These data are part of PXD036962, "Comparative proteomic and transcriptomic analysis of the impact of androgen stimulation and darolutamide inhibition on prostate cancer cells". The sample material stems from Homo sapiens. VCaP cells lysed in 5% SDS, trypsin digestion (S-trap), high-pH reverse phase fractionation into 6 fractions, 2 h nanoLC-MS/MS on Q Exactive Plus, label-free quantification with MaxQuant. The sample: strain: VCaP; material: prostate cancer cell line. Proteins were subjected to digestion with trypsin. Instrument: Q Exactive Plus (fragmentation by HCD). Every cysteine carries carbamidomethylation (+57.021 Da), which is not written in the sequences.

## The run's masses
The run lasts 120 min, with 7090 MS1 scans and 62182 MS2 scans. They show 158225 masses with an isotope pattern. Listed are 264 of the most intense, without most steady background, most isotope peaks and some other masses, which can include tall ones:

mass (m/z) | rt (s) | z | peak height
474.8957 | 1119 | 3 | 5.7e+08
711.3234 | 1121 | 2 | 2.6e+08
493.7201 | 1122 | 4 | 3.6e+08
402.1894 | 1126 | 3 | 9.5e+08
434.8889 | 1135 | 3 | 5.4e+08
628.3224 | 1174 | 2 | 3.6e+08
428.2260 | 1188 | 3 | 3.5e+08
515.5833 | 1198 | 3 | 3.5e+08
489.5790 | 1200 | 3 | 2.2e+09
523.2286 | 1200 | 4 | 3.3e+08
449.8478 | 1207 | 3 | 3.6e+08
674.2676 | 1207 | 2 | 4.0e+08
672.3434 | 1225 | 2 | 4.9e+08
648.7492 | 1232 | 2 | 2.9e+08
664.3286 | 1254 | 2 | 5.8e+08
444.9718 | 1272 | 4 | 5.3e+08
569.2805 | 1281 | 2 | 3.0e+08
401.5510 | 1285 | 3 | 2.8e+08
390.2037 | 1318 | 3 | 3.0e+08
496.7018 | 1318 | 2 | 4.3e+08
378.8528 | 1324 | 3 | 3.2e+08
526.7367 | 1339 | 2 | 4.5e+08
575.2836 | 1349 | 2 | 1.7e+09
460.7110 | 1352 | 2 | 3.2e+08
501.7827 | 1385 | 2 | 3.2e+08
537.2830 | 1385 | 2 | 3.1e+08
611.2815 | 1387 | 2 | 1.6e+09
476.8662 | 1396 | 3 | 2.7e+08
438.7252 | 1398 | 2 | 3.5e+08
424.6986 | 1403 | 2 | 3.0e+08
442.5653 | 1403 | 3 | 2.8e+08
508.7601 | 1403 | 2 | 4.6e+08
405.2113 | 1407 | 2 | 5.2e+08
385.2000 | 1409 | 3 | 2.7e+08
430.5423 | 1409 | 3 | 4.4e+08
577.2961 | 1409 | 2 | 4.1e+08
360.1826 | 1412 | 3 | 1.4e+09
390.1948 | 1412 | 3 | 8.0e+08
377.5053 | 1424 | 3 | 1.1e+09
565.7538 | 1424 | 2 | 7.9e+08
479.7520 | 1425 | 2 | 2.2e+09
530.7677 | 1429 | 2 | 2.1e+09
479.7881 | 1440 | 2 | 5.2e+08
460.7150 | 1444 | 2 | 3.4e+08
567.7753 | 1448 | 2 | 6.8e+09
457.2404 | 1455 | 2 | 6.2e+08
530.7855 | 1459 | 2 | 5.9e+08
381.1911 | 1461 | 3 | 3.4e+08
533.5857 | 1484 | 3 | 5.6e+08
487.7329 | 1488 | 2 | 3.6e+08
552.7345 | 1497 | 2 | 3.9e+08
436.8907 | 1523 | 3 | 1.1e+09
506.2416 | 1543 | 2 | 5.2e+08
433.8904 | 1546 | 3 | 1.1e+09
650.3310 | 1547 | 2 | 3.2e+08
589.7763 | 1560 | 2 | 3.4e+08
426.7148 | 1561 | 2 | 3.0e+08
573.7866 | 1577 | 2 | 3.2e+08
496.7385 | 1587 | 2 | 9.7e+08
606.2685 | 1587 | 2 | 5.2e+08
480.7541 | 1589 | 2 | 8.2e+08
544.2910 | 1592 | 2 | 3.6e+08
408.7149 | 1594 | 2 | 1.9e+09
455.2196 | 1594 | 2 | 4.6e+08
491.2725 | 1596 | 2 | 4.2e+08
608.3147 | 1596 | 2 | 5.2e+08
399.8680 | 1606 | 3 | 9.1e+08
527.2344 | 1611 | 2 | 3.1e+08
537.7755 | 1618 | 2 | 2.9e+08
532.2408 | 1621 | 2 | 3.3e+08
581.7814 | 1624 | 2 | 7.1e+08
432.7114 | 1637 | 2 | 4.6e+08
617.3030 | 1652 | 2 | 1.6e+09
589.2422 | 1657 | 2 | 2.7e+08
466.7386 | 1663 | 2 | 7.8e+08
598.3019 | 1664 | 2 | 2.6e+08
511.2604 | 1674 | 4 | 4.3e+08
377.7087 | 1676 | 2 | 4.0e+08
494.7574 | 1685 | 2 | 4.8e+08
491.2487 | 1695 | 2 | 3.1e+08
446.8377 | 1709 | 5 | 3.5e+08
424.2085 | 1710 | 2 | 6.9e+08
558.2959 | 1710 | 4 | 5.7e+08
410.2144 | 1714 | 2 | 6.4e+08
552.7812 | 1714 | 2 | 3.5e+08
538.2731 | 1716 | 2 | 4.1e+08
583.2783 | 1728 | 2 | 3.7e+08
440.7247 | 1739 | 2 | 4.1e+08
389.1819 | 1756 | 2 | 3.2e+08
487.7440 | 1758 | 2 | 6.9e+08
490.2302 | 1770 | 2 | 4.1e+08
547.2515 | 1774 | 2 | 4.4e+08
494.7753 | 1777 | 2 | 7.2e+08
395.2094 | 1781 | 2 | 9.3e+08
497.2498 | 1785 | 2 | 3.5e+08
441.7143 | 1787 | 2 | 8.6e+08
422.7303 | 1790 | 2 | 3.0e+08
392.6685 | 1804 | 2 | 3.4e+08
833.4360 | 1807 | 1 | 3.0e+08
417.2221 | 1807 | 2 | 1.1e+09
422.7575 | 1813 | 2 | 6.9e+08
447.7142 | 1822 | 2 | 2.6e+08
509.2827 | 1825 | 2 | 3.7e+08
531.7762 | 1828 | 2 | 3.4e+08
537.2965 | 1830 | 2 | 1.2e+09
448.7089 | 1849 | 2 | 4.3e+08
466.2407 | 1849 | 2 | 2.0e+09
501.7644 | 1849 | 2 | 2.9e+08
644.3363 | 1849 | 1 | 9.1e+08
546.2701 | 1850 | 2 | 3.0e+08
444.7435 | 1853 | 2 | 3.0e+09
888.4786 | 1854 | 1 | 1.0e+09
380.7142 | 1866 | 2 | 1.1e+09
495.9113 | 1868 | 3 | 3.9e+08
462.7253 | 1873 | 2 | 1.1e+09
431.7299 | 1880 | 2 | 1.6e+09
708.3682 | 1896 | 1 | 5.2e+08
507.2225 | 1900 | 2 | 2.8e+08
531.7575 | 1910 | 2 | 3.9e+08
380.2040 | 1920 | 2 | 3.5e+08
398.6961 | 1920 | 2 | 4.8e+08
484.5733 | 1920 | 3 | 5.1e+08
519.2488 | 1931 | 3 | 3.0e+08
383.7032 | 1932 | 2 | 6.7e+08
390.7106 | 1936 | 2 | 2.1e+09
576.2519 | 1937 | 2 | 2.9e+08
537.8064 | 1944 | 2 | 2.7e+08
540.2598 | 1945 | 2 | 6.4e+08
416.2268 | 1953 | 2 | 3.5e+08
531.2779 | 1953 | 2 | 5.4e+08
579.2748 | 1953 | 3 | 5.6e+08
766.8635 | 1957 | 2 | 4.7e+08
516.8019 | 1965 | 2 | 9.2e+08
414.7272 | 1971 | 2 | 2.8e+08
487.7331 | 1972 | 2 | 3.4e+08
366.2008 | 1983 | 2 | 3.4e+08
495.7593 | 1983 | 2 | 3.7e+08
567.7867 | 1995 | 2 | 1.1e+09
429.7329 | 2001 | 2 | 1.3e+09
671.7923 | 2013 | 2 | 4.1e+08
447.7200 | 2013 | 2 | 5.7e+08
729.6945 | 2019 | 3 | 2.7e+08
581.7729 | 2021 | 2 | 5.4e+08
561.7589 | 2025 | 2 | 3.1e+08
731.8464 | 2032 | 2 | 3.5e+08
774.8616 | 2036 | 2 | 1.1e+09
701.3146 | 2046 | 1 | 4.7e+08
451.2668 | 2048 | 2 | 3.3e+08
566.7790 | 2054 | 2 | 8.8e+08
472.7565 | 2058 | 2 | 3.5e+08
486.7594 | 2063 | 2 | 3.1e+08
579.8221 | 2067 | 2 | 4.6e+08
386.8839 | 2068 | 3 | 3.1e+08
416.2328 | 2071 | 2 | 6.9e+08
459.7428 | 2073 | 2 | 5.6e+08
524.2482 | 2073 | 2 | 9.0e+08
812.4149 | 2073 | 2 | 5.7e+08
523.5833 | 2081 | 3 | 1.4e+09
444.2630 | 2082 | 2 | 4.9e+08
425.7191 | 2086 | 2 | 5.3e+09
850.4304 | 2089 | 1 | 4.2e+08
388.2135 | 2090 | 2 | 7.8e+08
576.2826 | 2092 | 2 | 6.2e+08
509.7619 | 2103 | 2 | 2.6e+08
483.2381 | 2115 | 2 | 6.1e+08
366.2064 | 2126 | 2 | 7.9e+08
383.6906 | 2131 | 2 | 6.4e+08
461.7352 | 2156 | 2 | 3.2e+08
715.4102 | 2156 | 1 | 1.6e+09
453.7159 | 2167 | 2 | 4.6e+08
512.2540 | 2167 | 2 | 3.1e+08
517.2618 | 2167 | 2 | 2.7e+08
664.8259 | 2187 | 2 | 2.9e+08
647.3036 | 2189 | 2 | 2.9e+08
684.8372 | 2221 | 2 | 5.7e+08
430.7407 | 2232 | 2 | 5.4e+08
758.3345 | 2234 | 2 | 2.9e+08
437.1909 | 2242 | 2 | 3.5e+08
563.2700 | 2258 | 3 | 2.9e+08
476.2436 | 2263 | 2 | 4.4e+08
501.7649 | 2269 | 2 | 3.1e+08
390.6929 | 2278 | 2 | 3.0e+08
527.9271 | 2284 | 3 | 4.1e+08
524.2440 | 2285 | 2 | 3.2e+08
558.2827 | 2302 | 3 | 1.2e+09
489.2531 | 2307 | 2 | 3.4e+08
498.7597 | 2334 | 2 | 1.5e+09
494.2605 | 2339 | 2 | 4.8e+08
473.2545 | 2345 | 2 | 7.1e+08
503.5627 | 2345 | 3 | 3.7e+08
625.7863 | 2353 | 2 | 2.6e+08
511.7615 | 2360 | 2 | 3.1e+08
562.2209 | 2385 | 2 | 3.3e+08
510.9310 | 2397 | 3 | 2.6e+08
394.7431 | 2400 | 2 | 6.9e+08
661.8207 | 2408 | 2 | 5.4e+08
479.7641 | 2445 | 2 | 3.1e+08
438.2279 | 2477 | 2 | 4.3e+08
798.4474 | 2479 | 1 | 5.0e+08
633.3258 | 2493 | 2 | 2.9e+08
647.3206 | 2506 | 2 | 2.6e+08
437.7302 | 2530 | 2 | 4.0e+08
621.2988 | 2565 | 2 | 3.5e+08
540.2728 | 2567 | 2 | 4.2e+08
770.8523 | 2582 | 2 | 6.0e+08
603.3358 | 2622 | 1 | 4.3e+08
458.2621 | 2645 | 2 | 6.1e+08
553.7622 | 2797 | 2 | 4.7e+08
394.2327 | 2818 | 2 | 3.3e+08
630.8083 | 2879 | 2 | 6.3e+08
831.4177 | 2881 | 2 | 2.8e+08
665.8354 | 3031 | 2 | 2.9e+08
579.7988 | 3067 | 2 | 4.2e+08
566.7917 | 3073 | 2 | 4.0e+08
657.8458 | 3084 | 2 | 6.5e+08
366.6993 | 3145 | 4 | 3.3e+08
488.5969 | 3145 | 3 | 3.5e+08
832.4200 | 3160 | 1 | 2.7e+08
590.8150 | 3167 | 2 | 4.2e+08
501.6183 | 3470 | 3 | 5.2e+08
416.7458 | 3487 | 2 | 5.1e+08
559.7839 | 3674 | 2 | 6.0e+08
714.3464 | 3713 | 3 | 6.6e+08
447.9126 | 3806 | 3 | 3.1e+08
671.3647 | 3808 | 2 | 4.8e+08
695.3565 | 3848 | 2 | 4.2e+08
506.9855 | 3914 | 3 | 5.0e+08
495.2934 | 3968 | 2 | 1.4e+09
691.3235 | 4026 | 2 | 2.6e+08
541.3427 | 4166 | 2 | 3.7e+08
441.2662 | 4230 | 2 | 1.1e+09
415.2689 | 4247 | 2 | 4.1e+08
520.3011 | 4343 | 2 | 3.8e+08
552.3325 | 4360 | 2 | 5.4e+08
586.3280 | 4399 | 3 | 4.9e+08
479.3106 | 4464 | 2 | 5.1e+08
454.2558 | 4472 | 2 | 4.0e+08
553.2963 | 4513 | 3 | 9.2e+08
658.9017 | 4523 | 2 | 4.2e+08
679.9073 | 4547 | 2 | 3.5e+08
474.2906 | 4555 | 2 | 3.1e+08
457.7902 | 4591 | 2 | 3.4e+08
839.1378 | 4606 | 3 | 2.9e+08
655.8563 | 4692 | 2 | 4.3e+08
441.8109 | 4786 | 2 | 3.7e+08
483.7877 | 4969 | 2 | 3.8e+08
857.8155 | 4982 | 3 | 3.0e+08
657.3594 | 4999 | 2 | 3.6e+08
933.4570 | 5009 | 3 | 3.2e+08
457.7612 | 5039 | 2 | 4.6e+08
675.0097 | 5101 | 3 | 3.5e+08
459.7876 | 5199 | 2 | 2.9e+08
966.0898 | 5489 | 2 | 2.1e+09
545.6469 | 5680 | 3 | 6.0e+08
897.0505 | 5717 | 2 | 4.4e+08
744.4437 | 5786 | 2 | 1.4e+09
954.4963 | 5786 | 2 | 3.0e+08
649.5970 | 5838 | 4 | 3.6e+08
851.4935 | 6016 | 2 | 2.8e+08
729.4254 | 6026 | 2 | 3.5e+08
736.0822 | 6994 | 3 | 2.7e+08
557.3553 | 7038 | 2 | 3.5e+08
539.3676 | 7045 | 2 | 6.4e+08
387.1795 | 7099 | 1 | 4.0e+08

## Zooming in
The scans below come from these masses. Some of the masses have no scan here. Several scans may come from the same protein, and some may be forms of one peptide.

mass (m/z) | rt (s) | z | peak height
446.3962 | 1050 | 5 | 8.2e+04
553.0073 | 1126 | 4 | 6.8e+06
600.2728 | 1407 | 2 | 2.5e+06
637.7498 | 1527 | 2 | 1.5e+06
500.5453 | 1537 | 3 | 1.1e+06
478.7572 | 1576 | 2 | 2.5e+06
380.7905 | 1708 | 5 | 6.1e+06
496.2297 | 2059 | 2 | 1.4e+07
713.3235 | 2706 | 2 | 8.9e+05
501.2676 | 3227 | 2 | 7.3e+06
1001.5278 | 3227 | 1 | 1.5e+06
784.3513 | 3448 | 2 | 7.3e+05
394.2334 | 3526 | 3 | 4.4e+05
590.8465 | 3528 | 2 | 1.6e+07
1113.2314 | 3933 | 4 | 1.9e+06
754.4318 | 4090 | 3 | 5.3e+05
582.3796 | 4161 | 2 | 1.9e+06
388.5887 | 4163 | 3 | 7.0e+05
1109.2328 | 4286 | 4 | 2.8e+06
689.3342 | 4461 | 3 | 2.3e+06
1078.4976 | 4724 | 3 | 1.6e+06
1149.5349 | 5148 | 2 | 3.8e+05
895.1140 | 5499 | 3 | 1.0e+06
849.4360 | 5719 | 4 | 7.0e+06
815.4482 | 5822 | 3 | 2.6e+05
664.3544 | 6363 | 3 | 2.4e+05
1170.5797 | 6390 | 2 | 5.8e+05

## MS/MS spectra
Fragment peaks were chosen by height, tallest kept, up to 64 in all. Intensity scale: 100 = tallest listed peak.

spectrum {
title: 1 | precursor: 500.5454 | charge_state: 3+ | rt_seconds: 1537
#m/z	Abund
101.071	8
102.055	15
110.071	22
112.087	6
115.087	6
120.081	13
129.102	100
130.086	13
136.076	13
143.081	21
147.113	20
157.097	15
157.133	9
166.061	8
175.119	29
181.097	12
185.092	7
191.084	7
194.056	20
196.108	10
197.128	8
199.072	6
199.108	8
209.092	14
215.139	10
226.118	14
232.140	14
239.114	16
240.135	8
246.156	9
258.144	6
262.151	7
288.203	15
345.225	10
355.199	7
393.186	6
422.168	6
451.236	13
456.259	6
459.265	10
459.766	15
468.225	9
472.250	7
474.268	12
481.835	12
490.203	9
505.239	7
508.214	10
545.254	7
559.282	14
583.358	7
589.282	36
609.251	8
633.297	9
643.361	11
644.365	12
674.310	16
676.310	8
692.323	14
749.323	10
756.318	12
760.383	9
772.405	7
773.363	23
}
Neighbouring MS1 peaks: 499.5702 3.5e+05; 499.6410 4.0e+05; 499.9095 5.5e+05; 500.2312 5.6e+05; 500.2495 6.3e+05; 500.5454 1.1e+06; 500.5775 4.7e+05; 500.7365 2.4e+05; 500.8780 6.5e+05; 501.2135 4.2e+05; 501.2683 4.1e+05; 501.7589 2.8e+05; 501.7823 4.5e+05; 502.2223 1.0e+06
Interpretation: HTPGDQDCDELGR, very high, 99%
Fragment assignments:
- imm. Q, 101.07
- imm. E, 102.06
- imm. H, 110.07
- imm. R-NH3, 112.09
- y(1), 175.12
- y(2), 232.14
- b(2), 239.11
- y(3), 345.23
- b(4), 393.19
- y(4)-H2O, 456.26
- y(4), 474.27
- b(5)-H2O, 490.20
- b(5), 508.21
- y(6), 749.32

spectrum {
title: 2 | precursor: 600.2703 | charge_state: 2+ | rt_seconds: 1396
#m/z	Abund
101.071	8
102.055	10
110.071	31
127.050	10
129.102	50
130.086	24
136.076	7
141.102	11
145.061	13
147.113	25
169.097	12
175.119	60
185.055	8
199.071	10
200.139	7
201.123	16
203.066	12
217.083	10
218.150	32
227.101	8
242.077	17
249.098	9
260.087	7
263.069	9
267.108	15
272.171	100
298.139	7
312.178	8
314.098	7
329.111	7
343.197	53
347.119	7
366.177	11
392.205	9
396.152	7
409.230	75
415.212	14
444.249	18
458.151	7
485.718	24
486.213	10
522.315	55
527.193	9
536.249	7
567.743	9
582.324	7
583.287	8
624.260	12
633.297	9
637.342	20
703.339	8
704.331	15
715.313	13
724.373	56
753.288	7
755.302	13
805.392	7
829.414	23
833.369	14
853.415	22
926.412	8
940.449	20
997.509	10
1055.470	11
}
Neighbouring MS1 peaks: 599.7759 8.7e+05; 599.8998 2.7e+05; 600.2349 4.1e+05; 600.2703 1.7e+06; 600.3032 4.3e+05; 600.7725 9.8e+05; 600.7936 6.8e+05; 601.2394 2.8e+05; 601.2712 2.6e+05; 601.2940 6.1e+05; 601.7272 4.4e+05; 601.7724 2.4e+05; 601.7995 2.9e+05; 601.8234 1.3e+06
Interpretation: GSDSESDLPHR, very high, 99%
Fragment assignments:
- imm. E, 102.06
- imm. H, 110.07
- b(2)-H2O, 127.05
- b(2), 145.06
- y(1), 175.12
- b(3)-H2O, 242.08
- b(3), 260.09
- y(2), 312.18
- b(4)-H2O, 329.11
- b(4), 347.12
- y(3)-NH3, 392.21
- y(3), 409.23
- b(5)-H2O, 458.15
- y(4), 522.32
- y(5), 637.34
- y(6), 724.37
- y(7), 853.42
- y(8), 940.45
- y(9), 1055.47

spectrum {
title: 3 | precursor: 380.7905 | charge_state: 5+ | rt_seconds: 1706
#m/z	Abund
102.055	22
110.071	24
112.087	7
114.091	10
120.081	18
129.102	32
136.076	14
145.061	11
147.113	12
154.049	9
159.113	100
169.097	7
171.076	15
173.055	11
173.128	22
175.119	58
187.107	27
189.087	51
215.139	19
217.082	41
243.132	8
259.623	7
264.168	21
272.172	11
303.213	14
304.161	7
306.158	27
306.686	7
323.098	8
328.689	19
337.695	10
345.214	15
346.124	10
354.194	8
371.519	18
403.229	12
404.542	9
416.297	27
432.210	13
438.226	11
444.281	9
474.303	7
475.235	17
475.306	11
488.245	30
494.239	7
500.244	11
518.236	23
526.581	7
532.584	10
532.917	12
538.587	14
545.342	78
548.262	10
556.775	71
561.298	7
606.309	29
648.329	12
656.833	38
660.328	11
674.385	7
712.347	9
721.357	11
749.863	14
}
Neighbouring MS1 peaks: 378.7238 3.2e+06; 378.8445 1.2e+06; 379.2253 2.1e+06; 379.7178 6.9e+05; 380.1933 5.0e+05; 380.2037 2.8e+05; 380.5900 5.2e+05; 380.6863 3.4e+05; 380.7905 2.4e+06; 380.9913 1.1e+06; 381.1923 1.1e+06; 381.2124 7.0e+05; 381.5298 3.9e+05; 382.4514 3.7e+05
Interpretation: VSVN[Deamidated]GETVHREEEKER at M+1, high, 90%
Fragment assignments:
- imm. E, 102.06
- imm. H, 110.07
- imm. R-NH3, 112.09
- int N[Deamidated]G-CO, 145.06
- a(2), 159.11
- b(2)-H2O, 169.10
- int N[Deamidated]G, 173.06
- y(1), 175.12
- b(2), 187.11
- y(2), 304.16
- y(8)^3, 371.52
- y(9)^3, 404.54
- y(10)^3, 438.23
- y(7)^2, 488.25
- y(12)^3, 500.24
- y(13)^3, 538.59
- y(8)-NH3^2, 548.26
- y(8)^2, 556.78
- y(4), 561.30
- y(9)^2, 606.31
- y(10)^2, 656.83
- y(11)-H2O^2, 712.35
- y(11)^2, 721.36
- y(12)^2, 749.86

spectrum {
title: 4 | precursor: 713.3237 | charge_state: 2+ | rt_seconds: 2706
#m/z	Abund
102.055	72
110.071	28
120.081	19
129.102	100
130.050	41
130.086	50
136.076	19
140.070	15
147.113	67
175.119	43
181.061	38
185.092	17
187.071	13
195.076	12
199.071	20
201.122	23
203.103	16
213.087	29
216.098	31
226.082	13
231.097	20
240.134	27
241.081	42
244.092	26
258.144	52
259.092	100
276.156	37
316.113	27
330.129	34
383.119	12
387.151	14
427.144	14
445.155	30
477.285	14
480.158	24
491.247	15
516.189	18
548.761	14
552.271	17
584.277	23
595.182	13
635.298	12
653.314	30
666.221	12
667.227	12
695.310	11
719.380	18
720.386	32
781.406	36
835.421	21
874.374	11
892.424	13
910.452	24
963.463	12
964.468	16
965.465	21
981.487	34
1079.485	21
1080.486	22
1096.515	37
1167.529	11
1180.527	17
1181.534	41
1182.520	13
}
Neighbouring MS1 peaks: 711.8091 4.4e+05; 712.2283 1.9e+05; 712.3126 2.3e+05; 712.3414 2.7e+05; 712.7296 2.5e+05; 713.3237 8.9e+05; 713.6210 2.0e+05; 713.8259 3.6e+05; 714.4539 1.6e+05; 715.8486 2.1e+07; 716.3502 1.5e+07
Interpretation: [Formyl]-TEADAEKTFEEK, high, 90%
Fragment assignments:
- a(1), 102.06
- imm. F, 120.08
- y(1)-H2O, 129.10
- b(1), 130.05
- y(1)-NH3, 130.09
- y(1), 147.11
- int AD, 187.07
- a(2), 231.10
- b(2)-H2O, 241.08
- y(2)-H2O, 258.14
- b(2), 259.09
- y(2), 276.16
- int EAD, 316.11
- b(3), 330.13
- int EADA, 387.15
- b(4)-H2O, 427.14
- b(4), 445.16
- y(8)^2, 491.25
- b(5), 516.19
- y(9)^2, 548.76
- y(4), 552.27
- y(10)^2, 584.28
- y(5)-H2O, 635.30
- y(5), 653.31
- y(6), 781.41
- b(8), 874.37
- y(7), 910.45
- y(8)-NH3, 964.47
- y(8), 981.49
- y(9)-NH3, 1079.49
- y(9)-NH3 isotope, 1080.49
- y(9), 1096.52

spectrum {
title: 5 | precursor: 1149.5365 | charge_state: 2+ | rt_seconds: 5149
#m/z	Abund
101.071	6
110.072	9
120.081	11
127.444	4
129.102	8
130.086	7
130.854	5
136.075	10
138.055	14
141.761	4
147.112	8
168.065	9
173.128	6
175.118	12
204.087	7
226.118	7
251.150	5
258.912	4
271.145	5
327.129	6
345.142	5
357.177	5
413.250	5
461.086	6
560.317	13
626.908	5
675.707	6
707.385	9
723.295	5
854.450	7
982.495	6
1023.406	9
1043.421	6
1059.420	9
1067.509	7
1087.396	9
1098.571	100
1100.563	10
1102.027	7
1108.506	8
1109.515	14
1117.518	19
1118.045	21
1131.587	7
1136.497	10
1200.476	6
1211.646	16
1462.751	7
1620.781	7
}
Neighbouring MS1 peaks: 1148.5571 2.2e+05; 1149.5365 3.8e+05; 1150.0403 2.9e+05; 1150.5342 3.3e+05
Interpretation: [Acetyl]-ASSGM[Oxidation]ADSANHLPFFFGNITR, high, 90%
Fragment assignments:
- imm. H, 110.07
- imm. F, 120.08
- y(1), 175.12
- int HL, 251.15
- b(4)-H2O, 327.13
- b(4), 345.14
- y(5), 560.32
- y(6), 707.39
- y(7), 854.45
- b(11)-CH4SO, 1023.41
- a(11), 1059.42
- b(11), 1087.40
- y(9), 1098.57
- b(12)-CH4SO, 1136.50
- b(12), 1200.48
- y(10), 1211.65
- y(12), 1462.75

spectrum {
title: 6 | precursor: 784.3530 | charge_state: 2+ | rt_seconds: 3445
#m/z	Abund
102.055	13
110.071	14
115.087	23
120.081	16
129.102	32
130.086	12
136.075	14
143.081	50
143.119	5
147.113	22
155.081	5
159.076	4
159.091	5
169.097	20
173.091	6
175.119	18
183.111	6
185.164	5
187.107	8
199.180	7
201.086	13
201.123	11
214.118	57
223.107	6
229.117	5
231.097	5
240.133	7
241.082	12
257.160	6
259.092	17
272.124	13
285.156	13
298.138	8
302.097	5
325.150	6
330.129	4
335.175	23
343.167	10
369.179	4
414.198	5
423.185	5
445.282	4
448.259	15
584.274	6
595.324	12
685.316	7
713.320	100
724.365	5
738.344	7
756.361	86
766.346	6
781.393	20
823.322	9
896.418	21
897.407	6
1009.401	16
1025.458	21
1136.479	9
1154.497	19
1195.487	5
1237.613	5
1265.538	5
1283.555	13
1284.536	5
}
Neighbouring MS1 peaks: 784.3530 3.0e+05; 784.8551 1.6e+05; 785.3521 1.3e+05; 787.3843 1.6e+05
Interpretation: AAAAEEEDGEFLGMK, very high, 99%
Fragment assignments:
- imm. E, 102.06
- a(2), 115.09
- imm. F, 120.08
- y(1)-H2O, 129.10
- y(1)-NH3, 130.09
- b(2), 143.08
- y(1), 147.11
- int AE-CO, 173.09
- int AE, 201.09
- b(3), 214.12
- int EE-CO, 231.10
- int EE-H2O, 241.08
- a(4), 257.16
- int EE, 259.09
- int AAE, 272.12
- b(4), 285.16
- int EDG, 302.10
- int AEE, 330.13
- y(3), 335.18
- b(5), 414.20
- y(4), 448.26
- y(5), 595.32
- y(13)^2, 713.32
- y(6), 724.37
- y(7), 781.39
- y(8), 896.42
- y(9), 1025.46
- y(10)-H2O, 1136.48
- y(10), 1154.50
- y(11)-H2O, 1265.54
- y(11), 1283.56

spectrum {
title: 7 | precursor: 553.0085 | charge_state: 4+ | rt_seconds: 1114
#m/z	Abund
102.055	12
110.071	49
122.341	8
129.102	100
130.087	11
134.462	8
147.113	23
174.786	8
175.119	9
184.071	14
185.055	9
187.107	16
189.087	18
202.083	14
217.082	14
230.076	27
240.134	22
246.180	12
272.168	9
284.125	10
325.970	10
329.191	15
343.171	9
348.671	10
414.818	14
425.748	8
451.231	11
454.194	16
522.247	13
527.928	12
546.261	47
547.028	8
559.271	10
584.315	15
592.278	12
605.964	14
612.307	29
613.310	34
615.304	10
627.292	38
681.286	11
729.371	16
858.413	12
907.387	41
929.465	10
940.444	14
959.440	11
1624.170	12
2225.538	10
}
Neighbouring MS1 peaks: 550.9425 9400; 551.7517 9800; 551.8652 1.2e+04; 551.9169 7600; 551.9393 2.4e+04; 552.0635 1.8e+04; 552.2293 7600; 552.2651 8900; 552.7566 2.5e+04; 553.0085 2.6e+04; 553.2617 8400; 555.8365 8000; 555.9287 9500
Interpretation: NDVSEEKDQKKPENEM[Oxidation]SGK at M+1, high, 90%
Fragment assignments:
- imm. E, 102.06
- y(1)-H2O, 129.10
- y(1)-NH3, 130.09
- y(1), 147.11
- y(2)-NH3, 187.11
- a(2), 202.08
- b(2), 230.08
- y(5)^2, 284.13
- y(8)^2, 454.19
- y(16)^3, 627.29
- y(6), 681.29
- y(8), 907.39
- y(16)^2, 940.44
- b(16)^2, 959.44

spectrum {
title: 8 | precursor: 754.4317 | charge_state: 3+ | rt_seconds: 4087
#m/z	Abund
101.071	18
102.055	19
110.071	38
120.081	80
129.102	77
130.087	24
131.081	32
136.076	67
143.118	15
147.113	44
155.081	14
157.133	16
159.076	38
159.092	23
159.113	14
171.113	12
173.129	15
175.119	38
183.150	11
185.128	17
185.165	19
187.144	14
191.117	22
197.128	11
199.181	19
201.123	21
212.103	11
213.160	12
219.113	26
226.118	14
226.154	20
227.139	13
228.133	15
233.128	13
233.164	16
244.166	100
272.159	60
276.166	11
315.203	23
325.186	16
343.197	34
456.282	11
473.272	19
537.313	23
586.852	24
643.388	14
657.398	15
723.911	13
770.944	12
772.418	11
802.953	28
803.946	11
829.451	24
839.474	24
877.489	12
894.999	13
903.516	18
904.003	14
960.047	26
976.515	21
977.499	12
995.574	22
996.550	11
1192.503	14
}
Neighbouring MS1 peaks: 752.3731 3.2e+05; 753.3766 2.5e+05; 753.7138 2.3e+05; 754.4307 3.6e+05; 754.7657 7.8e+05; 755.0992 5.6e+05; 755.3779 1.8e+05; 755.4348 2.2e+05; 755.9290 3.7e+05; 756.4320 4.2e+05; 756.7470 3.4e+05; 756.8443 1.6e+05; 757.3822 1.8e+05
Interpretation: SALALQHRPVVLFGDLAGTAPK, very high, 99%
Fragment assignments:
- imm. Q, 101.07
- imm. H, 110.07
- imm. F, 120.08
- y(1)-H2O, 129.10
- y(1)-NH3, 130.09
- a(2), 131.08
- y(1), 147.11
- int AL-CO, 157.13
- b(2), 159.08
- int AL, 185.13
- int VL-CO, 185.17
- int PV, 197.13
- int VL, 213.16
- y(2)-H2O, 226.15
- y(2)-NH3, 227.14
- y(5)-H2O^2, 228.13
- y(2), 244.17
- b(3), 272.16
- y(3), 315.20
- b(4)-H2O, 325.19
- b(4), 343.20
- b(5), 456.28
- y(5), 473.27
- b(10)^2, 537.31
- b(11)^2, 586.85
- b(12)^2, 643.39
- y(7), 657.40
- y(15)^2, 770.94
- y(8), 772.42
- b(15)^2, 802.95
- y(9), 829.45
- y(16)^2, 839.47
- b(8), 877.49
- b(17)^2, 895.00
- y(17)^2, 903.52
- y(18)^2, 960.05
- y(10), 976.52
- y(19)^2, 995.57

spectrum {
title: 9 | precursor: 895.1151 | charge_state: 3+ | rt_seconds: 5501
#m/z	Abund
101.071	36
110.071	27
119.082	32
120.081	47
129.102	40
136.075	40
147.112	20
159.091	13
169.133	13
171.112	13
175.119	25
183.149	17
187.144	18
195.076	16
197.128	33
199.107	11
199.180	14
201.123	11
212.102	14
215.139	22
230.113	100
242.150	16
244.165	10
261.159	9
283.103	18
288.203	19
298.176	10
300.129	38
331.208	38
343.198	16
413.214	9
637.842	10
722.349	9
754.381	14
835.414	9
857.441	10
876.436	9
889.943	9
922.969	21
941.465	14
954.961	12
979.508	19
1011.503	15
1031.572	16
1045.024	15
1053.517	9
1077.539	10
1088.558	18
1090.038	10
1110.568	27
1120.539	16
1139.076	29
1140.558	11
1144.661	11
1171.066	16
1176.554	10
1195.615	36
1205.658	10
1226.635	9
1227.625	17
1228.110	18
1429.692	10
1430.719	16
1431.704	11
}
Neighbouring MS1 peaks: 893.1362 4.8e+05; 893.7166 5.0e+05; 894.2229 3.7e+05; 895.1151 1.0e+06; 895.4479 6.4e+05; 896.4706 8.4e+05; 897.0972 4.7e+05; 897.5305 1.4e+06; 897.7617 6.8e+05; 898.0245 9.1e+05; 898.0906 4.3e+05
Interpretation: TQLTSMLM[Oxidation]MNLESRPVIFEDVGR, low, 50% or TQLTSMLMM[Oxidation]NLESRPVIFEDVGR, low, 50%
The doubt is over which residue is modified.
Fragment assignments for the leading candidate:
- imm. Q, 101.07
- imm. F, 120.08
- y(1), 175.12
- b(2)-H2O, 212.10
- b(2), 230.11
- y(3), 331.21
- b(3), 343.20
- y(11)^2, 637.84
- y(6), 722.35
- y(7), 835.41
- y(16)-CH4SO^2, 922.97
- y(16)^2, 954.96
- y(17)-CH4SO^2, 979.51
- y(17)^2, 1011.50
- y(9), 1031.57
- b(19)-H2O^2, 1110.57
- y(19)^2, 1120.54
- y(20)-CH4SO^2, 1139.08
- y(20)^2, 1171.07
- y(21)-CH4SO^2, 1195.62
- y(21)^2, 1227.63

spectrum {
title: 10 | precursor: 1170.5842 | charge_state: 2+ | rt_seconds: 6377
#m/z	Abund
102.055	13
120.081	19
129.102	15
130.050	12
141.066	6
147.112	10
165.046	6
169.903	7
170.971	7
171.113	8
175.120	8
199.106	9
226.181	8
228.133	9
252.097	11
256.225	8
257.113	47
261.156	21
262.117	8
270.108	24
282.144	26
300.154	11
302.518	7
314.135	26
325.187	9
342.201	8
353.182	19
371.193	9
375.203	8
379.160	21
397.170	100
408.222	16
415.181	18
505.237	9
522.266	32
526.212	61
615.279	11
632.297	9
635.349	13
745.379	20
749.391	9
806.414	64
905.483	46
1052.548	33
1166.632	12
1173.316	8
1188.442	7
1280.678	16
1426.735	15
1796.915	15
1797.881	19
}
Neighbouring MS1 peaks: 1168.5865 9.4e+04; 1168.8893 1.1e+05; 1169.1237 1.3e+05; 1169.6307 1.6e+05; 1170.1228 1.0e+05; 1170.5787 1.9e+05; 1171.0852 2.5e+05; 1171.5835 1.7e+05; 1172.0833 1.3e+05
Interpretation: [Formyl]-VEGTEPTTAFNLFVGNLNFNK, high, 90%
Fragment assignments:
- imm. E, 102.06
- imm. F, 120.08
- y(1)-H2O, 129.10
- y(1), 147.11
- int PT-CO, 171.11
- int PT, 199.11
- int NL, 228.13
- b(2), 257.11
- y(2), 261.16
- int FN, 262.12
- int PTT-H2O, 282.14
- int PTT, 300.15
- b(3), 314.14
- int PTTA, 371.19
- int FNL, 375.20
- b(4)-H2O, 397.17
- y(3), 408.22
- b(4), 415.18
- y(4)-NH3, 505.24
- y(4), 522.27
- b(5)-H2O, 526.21
- y(5), 635.35
- y(6), 749.39
- y(7), 806.41
- y(8), 905.48
- y(9), 1052.55
- y(12), 1426.74
- y(16), 1796.92

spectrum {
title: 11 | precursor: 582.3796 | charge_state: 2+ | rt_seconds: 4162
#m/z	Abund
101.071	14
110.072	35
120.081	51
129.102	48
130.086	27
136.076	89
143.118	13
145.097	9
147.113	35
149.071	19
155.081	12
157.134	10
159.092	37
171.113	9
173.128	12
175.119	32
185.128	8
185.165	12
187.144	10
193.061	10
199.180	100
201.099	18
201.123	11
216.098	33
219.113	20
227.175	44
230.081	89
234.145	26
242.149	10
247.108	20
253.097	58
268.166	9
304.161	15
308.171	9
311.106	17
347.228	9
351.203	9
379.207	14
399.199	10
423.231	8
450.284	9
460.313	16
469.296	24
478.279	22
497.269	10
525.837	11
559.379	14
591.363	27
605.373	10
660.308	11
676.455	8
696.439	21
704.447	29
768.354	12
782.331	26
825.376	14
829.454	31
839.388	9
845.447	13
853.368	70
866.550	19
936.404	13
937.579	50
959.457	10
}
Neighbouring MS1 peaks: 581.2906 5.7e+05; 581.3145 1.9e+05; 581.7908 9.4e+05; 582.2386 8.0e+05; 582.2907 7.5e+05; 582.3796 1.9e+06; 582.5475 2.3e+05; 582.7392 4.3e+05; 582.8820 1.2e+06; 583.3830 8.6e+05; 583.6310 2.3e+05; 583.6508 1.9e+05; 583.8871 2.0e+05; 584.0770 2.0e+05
Interpretation: LLAGLHVLLSK, very high, 99%
Fragment assignments:
- imm. H, 110.07
- y(1)-H2O, 129.10
- y(1)-NH3, 130.09
- y(1), 147.11
- a(2), 199.18
- b(2), 227.18
- y(2), 234.15
- int LAG, 242.15
- int GLH, 308.17
- y(3), 347.23
- int AGLH, 379.21
- y(4), 460.31
- y(9)^2, 469.30
- y(10)^2, 525.84
- y(5), 559.38
- b(6), 605.37
- a(7), 676.46
- y(6), 696.44
- b(7), 704.45
- y(8), 866.55
- y(9), 937.58

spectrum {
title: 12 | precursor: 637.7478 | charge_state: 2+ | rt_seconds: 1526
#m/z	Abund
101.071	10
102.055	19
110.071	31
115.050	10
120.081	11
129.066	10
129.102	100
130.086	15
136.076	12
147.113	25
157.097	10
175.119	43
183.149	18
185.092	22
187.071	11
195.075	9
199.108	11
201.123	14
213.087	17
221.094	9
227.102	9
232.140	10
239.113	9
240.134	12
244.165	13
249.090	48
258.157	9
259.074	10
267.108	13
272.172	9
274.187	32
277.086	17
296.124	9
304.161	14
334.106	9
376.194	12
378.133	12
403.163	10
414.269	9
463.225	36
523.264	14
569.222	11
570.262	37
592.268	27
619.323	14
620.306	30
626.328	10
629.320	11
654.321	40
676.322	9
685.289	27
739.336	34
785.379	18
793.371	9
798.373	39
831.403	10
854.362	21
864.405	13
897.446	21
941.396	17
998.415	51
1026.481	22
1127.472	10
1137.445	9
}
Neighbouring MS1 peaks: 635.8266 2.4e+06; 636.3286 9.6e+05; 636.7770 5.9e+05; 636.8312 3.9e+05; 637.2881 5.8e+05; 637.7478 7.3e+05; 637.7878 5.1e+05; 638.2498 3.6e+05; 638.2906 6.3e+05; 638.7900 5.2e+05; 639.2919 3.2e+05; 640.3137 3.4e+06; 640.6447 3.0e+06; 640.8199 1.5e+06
Interpretation: M[Oxidation]EGSDFESSGGR, high, 90%
Fragment assignments:
- imm. E, 102.06
- imm. F, 120.08
- y(1), 175.12
- b(2)-CH4SO, 213.09
- y(2), 232.14
- a(2), 249.09
- b(2)-H2O, 259.07
- b(2), 277.09
- b(3), 334.11
- y(4), 376.19
- y(5), 463.23
- y(6), 592.27
- y(7), 739.34
- y(8), 854.36
- y(9), 941.40
- y(10), 998.42
Probable second peptide in the scan: M[Oxidation]TEVLDHEER (2+), giving y(2) 304.16, b(3) 378.13, y(4) 570.26, y(5) 685.29, y(6) 798.37, y(7) 897.45, y(8) 1026.48

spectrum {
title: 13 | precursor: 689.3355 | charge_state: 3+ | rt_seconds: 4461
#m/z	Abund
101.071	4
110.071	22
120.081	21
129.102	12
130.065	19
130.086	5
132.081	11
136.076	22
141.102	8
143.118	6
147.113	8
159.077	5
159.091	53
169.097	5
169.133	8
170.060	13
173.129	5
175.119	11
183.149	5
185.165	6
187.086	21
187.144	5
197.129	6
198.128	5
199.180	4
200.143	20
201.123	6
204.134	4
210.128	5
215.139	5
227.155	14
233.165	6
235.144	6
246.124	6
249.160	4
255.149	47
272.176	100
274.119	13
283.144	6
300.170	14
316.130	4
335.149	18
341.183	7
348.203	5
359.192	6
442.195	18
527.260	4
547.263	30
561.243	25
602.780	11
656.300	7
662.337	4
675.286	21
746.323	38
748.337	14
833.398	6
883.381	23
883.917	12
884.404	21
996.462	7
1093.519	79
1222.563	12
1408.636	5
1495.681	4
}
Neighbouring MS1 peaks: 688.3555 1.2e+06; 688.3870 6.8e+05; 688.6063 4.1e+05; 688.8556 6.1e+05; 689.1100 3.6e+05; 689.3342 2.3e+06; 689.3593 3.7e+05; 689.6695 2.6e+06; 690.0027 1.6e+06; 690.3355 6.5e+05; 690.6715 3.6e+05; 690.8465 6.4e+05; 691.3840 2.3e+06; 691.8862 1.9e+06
Interpretation: WITGLSWEPLHANPECR, very high, 99%
Fragment assignments:
- imm. H, 110.07
- int TG, 159.08
- imm. W, 159.09
- int LS-CO, 173.13
- y(1), 175.12
- int IT-CO, 187.14
- int IT-H2O, 197.13
- int LS, 201.12
- int IT, 215.14
- int SW-CO, 246.12
- a(2), 272.18
- int SW, 274.12
- b(2), 300.17
- int WE, 316.13
- y(2), 335.15
- int PLH, 348.20
- int TGLS, 359.19
- y(7)^2, 442.20
- y(9)^2, 547.26
- y(4), 561.24
- y(10)-H2O^2, 602.78
- y(5), 675.29
- y(6), 746.32
- y(12)^2, 748.34
- y(14)^2, 833.40
- y(7), 883.38
- y(15)^2, 883.92
- y(8), 996.46
- y(9), 1093.52
- y(10), 1222.56
- y(11), 1408.64
- y(12), 1495.68

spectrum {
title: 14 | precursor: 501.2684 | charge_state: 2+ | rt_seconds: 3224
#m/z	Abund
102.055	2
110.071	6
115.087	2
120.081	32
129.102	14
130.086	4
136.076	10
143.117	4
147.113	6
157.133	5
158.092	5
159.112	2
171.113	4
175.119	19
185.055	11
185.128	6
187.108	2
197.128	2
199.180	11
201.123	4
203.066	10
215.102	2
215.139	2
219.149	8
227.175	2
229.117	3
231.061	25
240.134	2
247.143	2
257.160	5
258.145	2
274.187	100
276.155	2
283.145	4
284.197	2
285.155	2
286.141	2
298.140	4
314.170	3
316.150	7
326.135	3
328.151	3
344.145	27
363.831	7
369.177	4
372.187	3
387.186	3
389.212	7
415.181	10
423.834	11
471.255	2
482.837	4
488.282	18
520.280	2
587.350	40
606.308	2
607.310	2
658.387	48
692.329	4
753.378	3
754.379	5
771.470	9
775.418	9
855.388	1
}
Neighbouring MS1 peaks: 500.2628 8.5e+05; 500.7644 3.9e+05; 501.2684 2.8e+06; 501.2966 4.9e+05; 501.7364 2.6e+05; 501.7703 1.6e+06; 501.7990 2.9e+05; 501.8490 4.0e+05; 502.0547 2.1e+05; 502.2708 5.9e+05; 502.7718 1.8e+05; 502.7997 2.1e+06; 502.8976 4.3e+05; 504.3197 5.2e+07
Interpretation: N[Deamidated]DLAVVDVR, very high, 99%
Fragment assignments:
- int AV-CO, 143.12
- int LA-CO, 157.13
- y(1)-NH3, 158.09
- int AV, 171.11
- y(1), 175.12
- int LA, 185.13
- int VD-CO, 187.11
- int DL-CO, 201.12
- a(2), 203.07
- int VD, 215.10
- int DL, 229.12
- b(2), 231.06
- y(2)-NH3, 257.16
- y(2), 274.19
- int LAV, 284.20
- int VVD, 314.17
- a(3), 316.15
- b(3)-H2O, 326.14
- b(3), 344.15
- y(3)-NH3, 372.19
- a(4), 387.19
- y(3), 389.21
- b(4), 415.18
- y(4)-NH3, 471.26
- y(4), 488.28
- y(5), 587.35
- y(6), 658.39
- y(7), 771.47

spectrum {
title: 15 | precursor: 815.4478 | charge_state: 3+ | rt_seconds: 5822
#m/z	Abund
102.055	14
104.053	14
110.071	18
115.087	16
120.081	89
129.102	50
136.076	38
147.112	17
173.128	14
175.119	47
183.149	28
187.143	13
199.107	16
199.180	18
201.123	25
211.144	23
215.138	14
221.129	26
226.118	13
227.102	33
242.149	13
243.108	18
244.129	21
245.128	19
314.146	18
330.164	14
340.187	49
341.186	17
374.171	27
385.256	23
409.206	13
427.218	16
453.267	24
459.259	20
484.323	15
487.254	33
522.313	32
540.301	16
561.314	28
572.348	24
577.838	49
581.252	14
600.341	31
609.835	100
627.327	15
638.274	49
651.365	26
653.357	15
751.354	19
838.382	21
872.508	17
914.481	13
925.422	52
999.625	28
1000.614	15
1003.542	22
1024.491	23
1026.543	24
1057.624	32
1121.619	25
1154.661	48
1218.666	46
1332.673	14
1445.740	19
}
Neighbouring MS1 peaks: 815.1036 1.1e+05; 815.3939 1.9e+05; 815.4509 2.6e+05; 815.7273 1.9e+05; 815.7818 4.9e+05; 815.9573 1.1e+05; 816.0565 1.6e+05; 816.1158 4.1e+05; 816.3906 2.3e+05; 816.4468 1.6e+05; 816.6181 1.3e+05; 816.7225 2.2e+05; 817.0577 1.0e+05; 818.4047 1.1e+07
Interpretation: FPELLPLSELSPPM[Oxidation]LIEHPLR, very high, 99%
Fragment assignments:
- imm. E, 102.06
- imm. M, 104.05
- imm. H, 110.07
- imm. F, 120.08
- y(1), 175.12
- b(2), 245.13
- int LSE, 330.16
- int PEL, 340.19
- b(3), 374.17
- y(3), 385.26
- int PLSE, 427.22
- int PELL, 453.27
- a(4), 459.26
- b(4), 487.25
- y(4), 522.31
- int PLSEL, 540.30
- y(9)^2, 561.31
- a(5), 572.35
- y(10)-CH4SO^2, 577.84
- b(5), 600.34
- y(10)^2, 609.84
- y(5), 651.37
- y(11)^2, 653.36
- y(16)-NH3^2, 914.48
- b(9), 1026.54
- y(9), 1121.62
- y(10)-CH4SO, 1154.66
- y(10), 1218.67

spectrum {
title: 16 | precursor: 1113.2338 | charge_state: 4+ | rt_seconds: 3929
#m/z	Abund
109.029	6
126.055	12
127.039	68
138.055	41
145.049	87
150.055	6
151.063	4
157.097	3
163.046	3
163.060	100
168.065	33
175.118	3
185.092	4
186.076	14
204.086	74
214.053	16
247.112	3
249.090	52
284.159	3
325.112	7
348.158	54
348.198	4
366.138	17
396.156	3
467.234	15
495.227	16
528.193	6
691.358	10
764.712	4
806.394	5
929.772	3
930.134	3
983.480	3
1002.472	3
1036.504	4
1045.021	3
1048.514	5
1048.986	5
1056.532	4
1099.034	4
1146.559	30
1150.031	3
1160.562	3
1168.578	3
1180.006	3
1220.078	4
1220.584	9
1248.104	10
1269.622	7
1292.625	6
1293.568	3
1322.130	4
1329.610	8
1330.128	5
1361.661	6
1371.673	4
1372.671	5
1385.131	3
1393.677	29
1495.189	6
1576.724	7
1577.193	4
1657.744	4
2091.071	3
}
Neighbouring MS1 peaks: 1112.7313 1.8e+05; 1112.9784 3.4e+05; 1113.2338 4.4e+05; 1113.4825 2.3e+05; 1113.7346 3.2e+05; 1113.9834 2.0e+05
Interpretation: TM[Oxidation]VFPVMYLN[Glycan:HexNAc2Hex9]ESVHIDKETASR at M+2, high, 90%
Fragment assignments:
- oxonium HexNAc fragment, 138.06
- oxonium HexNAc-2H2O, 168.07
- y(1), 175.12
- b(2)-CH4SO, 185.09
- oxonium HexNAc-H2O, 186.08
- oxonium HexNAc, 204.09
- int M[Oxidation]V, 247.11
- b(2), 249.09
- b(3)-CH4SO, 284.16
- b(3), 348.16
- oxonium HexHexNAc, 366.14
- a(4), 467.23
- b(4), 495.23
- oxonium Hex2HexNAc, 528.19
- y(7), 806.39
- b(17)-NH3^2, 1002.47
- y(18)-NH3^2, 1036.50
- y(18)^2, 1045.02
- y(9), 1056.53
- y(12), 1371.67
- y(12) isotope, 1372.67
- Y1^2, 1393.68
- Y2^2, 1495.19

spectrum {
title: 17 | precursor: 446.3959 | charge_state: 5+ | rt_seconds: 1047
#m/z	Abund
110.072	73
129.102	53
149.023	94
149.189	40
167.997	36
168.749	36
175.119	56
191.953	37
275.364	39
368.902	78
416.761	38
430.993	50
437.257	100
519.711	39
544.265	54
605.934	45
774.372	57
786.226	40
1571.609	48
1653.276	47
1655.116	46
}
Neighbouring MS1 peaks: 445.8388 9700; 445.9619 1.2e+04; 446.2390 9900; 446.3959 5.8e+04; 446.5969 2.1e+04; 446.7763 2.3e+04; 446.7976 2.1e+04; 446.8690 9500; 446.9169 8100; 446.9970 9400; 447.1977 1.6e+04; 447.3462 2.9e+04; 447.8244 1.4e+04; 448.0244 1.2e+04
Interpretation: none found

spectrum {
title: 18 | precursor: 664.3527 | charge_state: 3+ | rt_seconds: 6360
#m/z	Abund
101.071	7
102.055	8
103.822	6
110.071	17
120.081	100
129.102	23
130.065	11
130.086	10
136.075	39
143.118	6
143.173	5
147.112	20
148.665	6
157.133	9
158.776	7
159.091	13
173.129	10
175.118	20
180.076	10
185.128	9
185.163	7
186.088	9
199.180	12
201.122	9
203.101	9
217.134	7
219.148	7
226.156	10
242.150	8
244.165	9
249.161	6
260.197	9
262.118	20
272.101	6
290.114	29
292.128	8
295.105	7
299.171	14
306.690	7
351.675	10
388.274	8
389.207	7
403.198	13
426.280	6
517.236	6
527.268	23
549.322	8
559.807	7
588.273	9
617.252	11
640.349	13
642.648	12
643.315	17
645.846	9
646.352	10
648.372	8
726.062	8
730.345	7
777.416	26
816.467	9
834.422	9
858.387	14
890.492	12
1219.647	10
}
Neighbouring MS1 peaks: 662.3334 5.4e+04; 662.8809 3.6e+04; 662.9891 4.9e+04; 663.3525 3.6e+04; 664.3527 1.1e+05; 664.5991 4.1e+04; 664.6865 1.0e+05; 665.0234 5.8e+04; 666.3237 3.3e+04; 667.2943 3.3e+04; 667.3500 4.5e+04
Interpretation: [Formyl]-NFLNAIATDIIHLHSQR, high, 90%
Fragment assignments:
- imm. Q, 101.07
- imm. H, 110.07
- imm. F, 120.08
- int AI-CO, 157.13
- y(1), 175.12
- int AI, 185.13
- int NA, 186.09
- a(2), 262.12
- b(2)-H2O, 272.10
- b(2), 290.11
- int LNA, 299.17
- y(6)^2, 389.21
- b(3), 403.20
- b(4), 517.24
- y(4), 527.27
- y(9)^2, 559.81
- b(5), 588.27
- y(5), 640.35
- y(11)^2, 645.85
- y(11)^2 isotope, 646.35
- y(6), 777.42
- y(7), 890.49
- y(10), 1219.65

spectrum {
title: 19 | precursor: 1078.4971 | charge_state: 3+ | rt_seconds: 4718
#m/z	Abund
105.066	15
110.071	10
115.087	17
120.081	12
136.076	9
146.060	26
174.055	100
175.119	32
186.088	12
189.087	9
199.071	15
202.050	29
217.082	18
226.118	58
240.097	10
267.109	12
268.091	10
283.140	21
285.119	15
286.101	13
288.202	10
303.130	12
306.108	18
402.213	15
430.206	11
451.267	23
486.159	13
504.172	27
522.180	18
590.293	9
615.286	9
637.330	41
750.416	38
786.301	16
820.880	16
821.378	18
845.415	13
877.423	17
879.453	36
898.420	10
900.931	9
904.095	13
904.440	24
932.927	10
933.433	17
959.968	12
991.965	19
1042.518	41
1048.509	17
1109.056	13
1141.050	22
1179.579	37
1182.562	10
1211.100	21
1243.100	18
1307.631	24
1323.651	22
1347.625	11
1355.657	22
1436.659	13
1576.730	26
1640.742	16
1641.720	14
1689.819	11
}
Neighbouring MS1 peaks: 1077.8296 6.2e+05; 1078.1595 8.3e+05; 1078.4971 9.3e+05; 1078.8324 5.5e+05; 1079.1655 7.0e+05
Interpretation: no reliable match

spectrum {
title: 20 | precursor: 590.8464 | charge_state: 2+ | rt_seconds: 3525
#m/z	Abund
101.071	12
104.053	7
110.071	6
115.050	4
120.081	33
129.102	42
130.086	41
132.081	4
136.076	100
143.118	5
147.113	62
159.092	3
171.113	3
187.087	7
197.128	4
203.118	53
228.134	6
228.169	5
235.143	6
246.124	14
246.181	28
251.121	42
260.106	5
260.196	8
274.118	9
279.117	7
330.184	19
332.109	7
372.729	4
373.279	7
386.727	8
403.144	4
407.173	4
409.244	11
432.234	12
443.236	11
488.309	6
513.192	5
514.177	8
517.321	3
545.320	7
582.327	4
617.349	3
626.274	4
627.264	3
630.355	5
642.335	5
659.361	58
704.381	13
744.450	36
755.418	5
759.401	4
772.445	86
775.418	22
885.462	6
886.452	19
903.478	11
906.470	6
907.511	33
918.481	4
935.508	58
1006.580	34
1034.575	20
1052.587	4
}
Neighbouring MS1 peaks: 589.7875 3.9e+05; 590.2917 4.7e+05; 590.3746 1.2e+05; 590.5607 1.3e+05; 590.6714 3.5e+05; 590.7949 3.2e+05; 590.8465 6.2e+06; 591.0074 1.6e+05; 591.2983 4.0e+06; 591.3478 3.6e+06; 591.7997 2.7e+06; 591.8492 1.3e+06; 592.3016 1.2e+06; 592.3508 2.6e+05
Interpretation: RFQINIYVK, very high, 99%
Fragment assignments:
- imm. Q, 101.07
- imm. F, 120.08
- y(1)-H2O, 129.10
- y(1)-NH3, 130.09
- imm. Y, 136.08
- y(1), 147.11
- int IN, 228.13
- y(2)-H2O, 228.17
- y(2), 246.18
- b(5)^2, 330.18
- b(6)^2, 386.73
- y(3), 409.24
- b(3), 432.23
- a(4), 517.32
- b(4), 545.32
- precursor-NH3^2, 582.33
- b(5)-NH3, 642.34
- b(5), 659.36
- a(6), 744.45
- b(6)-NH3, 755.42
- b(6), 772.45
- a(7), 907.51
- b(7)-NH3, 918.48
- b(7), 935.51
- a(8), 1006.58
- b(8), 1034.58
Probable second peptide in the scan: FMQASEDLLK (2+), giving y(2) 260.20, b(2) 279.12, y(3) 373.28, b(3) 407.17, y(4) 488.31, y(5) 617.35, y(6) 704.38, y(7) 775.42, y(8) 903.48

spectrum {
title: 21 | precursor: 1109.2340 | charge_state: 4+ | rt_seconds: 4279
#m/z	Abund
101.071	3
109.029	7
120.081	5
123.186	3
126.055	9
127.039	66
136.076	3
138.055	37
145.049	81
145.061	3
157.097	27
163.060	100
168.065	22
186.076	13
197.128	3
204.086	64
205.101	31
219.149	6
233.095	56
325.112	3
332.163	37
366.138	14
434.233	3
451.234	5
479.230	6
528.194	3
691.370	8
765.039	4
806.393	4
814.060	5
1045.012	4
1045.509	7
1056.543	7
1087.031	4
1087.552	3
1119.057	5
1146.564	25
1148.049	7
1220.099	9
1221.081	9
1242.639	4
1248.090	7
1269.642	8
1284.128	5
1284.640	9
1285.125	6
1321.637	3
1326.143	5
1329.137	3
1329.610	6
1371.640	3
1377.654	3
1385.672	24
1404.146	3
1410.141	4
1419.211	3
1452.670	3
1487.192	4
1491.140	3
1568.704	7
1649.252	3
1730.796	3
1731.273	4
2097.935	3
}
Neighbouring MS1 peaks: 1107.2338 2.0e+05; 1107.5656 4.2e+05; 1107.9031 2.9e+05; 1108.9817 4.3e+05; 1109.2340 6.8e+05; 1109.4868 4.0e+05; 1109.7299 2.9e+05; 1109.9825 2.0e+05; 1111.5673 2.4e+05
Interpretation: TMVFPVMYLN[Glycan:HexNAc2Hex9]ESVHIDKETASR at M+2, high, 90%
Fragment assignments:
- imm. F, 120.08
- imm. Y, 136.08
- oxonium HexNAc fragment, 138.06
- oxonium HexNAc-2H2O, 168.07
- oxonium HexNAc-H2O, 186.08
- int PV, 197.13
- oxonium HexNAc, 204.09
- a(2), 205.10
- b(2), 233.10
- b(3), 332.16
- oxonium HexHexNAc, 366.14
- y(4), 434.23
- y(8)-H2O^2, 451.23
- b(4), 479.23
- oxonium Hex2HexNAc, 528.19
- y(6), 691.37
- b(7), 806.39
- y(18)^2, 1045.01
- y(18)^2 isotope, 1045.51
- y(9), 1056.54
- y(11), 1242.64
- Y0^2, 1284.13
- Y0^2 isotope, 1284.64
- Y1^2, 1385.67
- Y2^2, 1487.19
- Y4^2, 1649.25

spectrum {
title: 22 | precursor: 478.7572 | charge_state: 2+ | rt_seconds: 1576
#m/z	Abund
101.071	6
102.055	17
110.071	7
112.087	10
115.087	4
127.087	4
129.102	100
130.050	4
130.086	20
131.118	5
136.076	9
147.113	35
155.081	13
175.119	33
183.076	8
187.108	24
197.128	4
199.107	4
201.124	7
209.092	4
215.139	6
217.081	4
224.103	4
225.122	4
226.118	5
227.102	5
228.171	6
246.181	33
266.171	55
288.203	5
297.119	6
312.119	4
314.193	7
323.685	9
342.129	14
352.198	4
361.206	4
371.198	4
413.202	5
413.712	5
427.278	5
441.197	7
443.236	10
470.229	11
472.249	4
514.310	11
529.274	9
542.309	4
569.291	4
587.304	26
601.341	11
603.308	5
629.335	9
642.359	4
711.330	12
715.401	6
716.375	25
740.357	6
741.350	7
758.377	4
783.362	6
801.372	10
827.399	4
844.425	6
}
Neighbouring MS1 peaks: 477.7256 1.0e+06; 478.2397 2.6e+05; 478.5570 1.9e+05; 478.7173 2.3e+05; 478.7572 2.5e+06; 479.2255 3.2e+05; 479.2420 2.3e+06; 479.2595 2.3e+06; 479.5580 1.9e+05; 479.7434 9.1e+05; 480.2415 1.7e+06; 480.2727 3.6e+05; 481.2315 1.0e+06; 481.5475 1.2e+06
Interpretation: [Formyl]-NVKPEDVK, high, 85%
Fragment assignments:
- imm. E, 102.06
- y(1)-H2O, 129.10
- y(1)-NH3, 130.09
- y(1), 147.11
- b(2)-H2O, 224.10
- y(2)-H2O, 228.17
- y(2), 246.18
- int PED, 342.13
- b(3)-H2O, 352.20
- y(3), 361.21
- int PEDV, 441.20
- y(5)-H2O, 569.29
- y(5), 587.30
- b(6), 711.33
- y(6), 715.40

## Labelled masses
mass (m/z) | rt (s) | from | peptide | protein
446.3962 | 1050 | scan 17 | no label | -
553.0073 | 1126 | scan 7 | NDVSEEKDQKKPENEM[Oxidation]SGK at M+1 | LIMCH1
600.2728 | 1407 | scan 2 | GSDSESDLPHR | LIMCH1
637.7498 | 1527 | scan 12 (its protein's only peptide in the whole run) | M[Oxidation]EGSDFESSGGR | ING5 (rests on one peptide)
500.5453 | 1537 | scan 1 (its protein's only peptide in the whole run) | HTPGDQDCDELGR | CHTF8 (rests on one peptide)
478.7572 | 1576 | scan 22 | [Formyl]-NVKPEDVK | PMPCA
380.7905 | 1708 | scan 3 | VSVN[Deamidated]GETVHREEEKER at M+1 | LIMCH1
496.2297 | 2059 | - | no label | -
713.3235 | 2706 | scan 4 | [Formyl]-TEADAEKTFEEK | NCL
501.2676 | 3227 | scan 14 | N[Deamidated]DLAVVDVR | NCL
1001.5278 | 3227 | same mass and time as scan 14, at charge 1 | N[Deamidated]DLAVVDVR | NCL
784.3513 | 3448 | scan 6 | AAAAEEEDGEFLGMK | YIPF3
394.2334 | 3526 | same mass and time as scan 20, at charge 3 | RFQINIYVK | SCARB2
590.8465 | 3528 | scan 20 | RFQINIYVK | SCARB2
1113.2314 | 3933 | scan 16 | TM[Oxidation]VFPVMYLN[Glycan:HexNAc2Hex9]ESVHIDKETASR at M+2 | SCARB2
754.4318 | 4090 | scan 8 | SALALQHRPVVLFGDLAGTAPK | MAN2B2
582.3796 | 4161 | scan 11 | LLAGLHVLLSK | UBR2
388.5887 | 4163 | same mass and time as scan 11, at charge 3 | LLAGLHVLLSK | UBR2
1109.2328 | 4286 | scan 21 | TMVFPVMYLN[Glycan:HexNAc2Hex9]ESVHIDKETASR at M+2 | SCARB2
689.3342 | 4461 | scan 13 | WITGLSWEPLHANPECR | NLE1
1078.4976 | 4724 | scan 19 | no label | -
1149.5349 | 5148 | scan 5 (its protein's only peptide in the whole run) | [Acetyl]-ASSGM[Oxidation]ADSANHLPFFFGNITR | SYK (rests on one peptide)
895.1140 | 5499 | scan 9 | TQLTSMLM[Oxidation]MNLESRPVIFEDVGR (site uncertain) | PMPCA
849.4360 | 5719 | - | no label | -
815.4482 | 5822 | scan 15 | FPELLPLSELSPPM[Oxidation]LIEHPLR | UBR2
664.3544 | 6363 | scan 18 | [Formyl]-NFLNAIATDIIHLHSQR | ABCF3
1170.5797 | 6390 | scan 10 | [Formyl]-VEGTEPTTAFNLFVGNLNFNK | NCL

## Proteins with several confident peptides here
- Scans 2, 3 and 7: 3 peptides of LIM and calponin homology domains-containing protein 1 (LIMCH1, Q9UPQ0). These scans cover residues 230-240, 560-575 and 686-704 of its 1083 residues.
- Scans 4, 10 and 14: 3 peptides of Nucleolin (NCL, P19338). These scans cover residues 298-318, 334-342 and 438-449 of its 710 residues.
- Scans 9 and 22: 2 peptides of Mitochondrial-processing peptidase subunit alpha (PMPCA, Q10713). These scans cover residues 429-451 and 471-478 of its 525 residues.
- Scans 11 and 15: 2 peptides of E3 ubiquitin-protein ligase UBR2 (UBR2, Q8IWV8). These scans cover residues 617-627 and 634-654 of its 1755 residues.
- Scans 16, 20 and 21: 2 peptides of Lysosome membrane protein 2 (SCARB2, Q14108). These scans cover residues 382-390 and 403-424 of its 478 residues.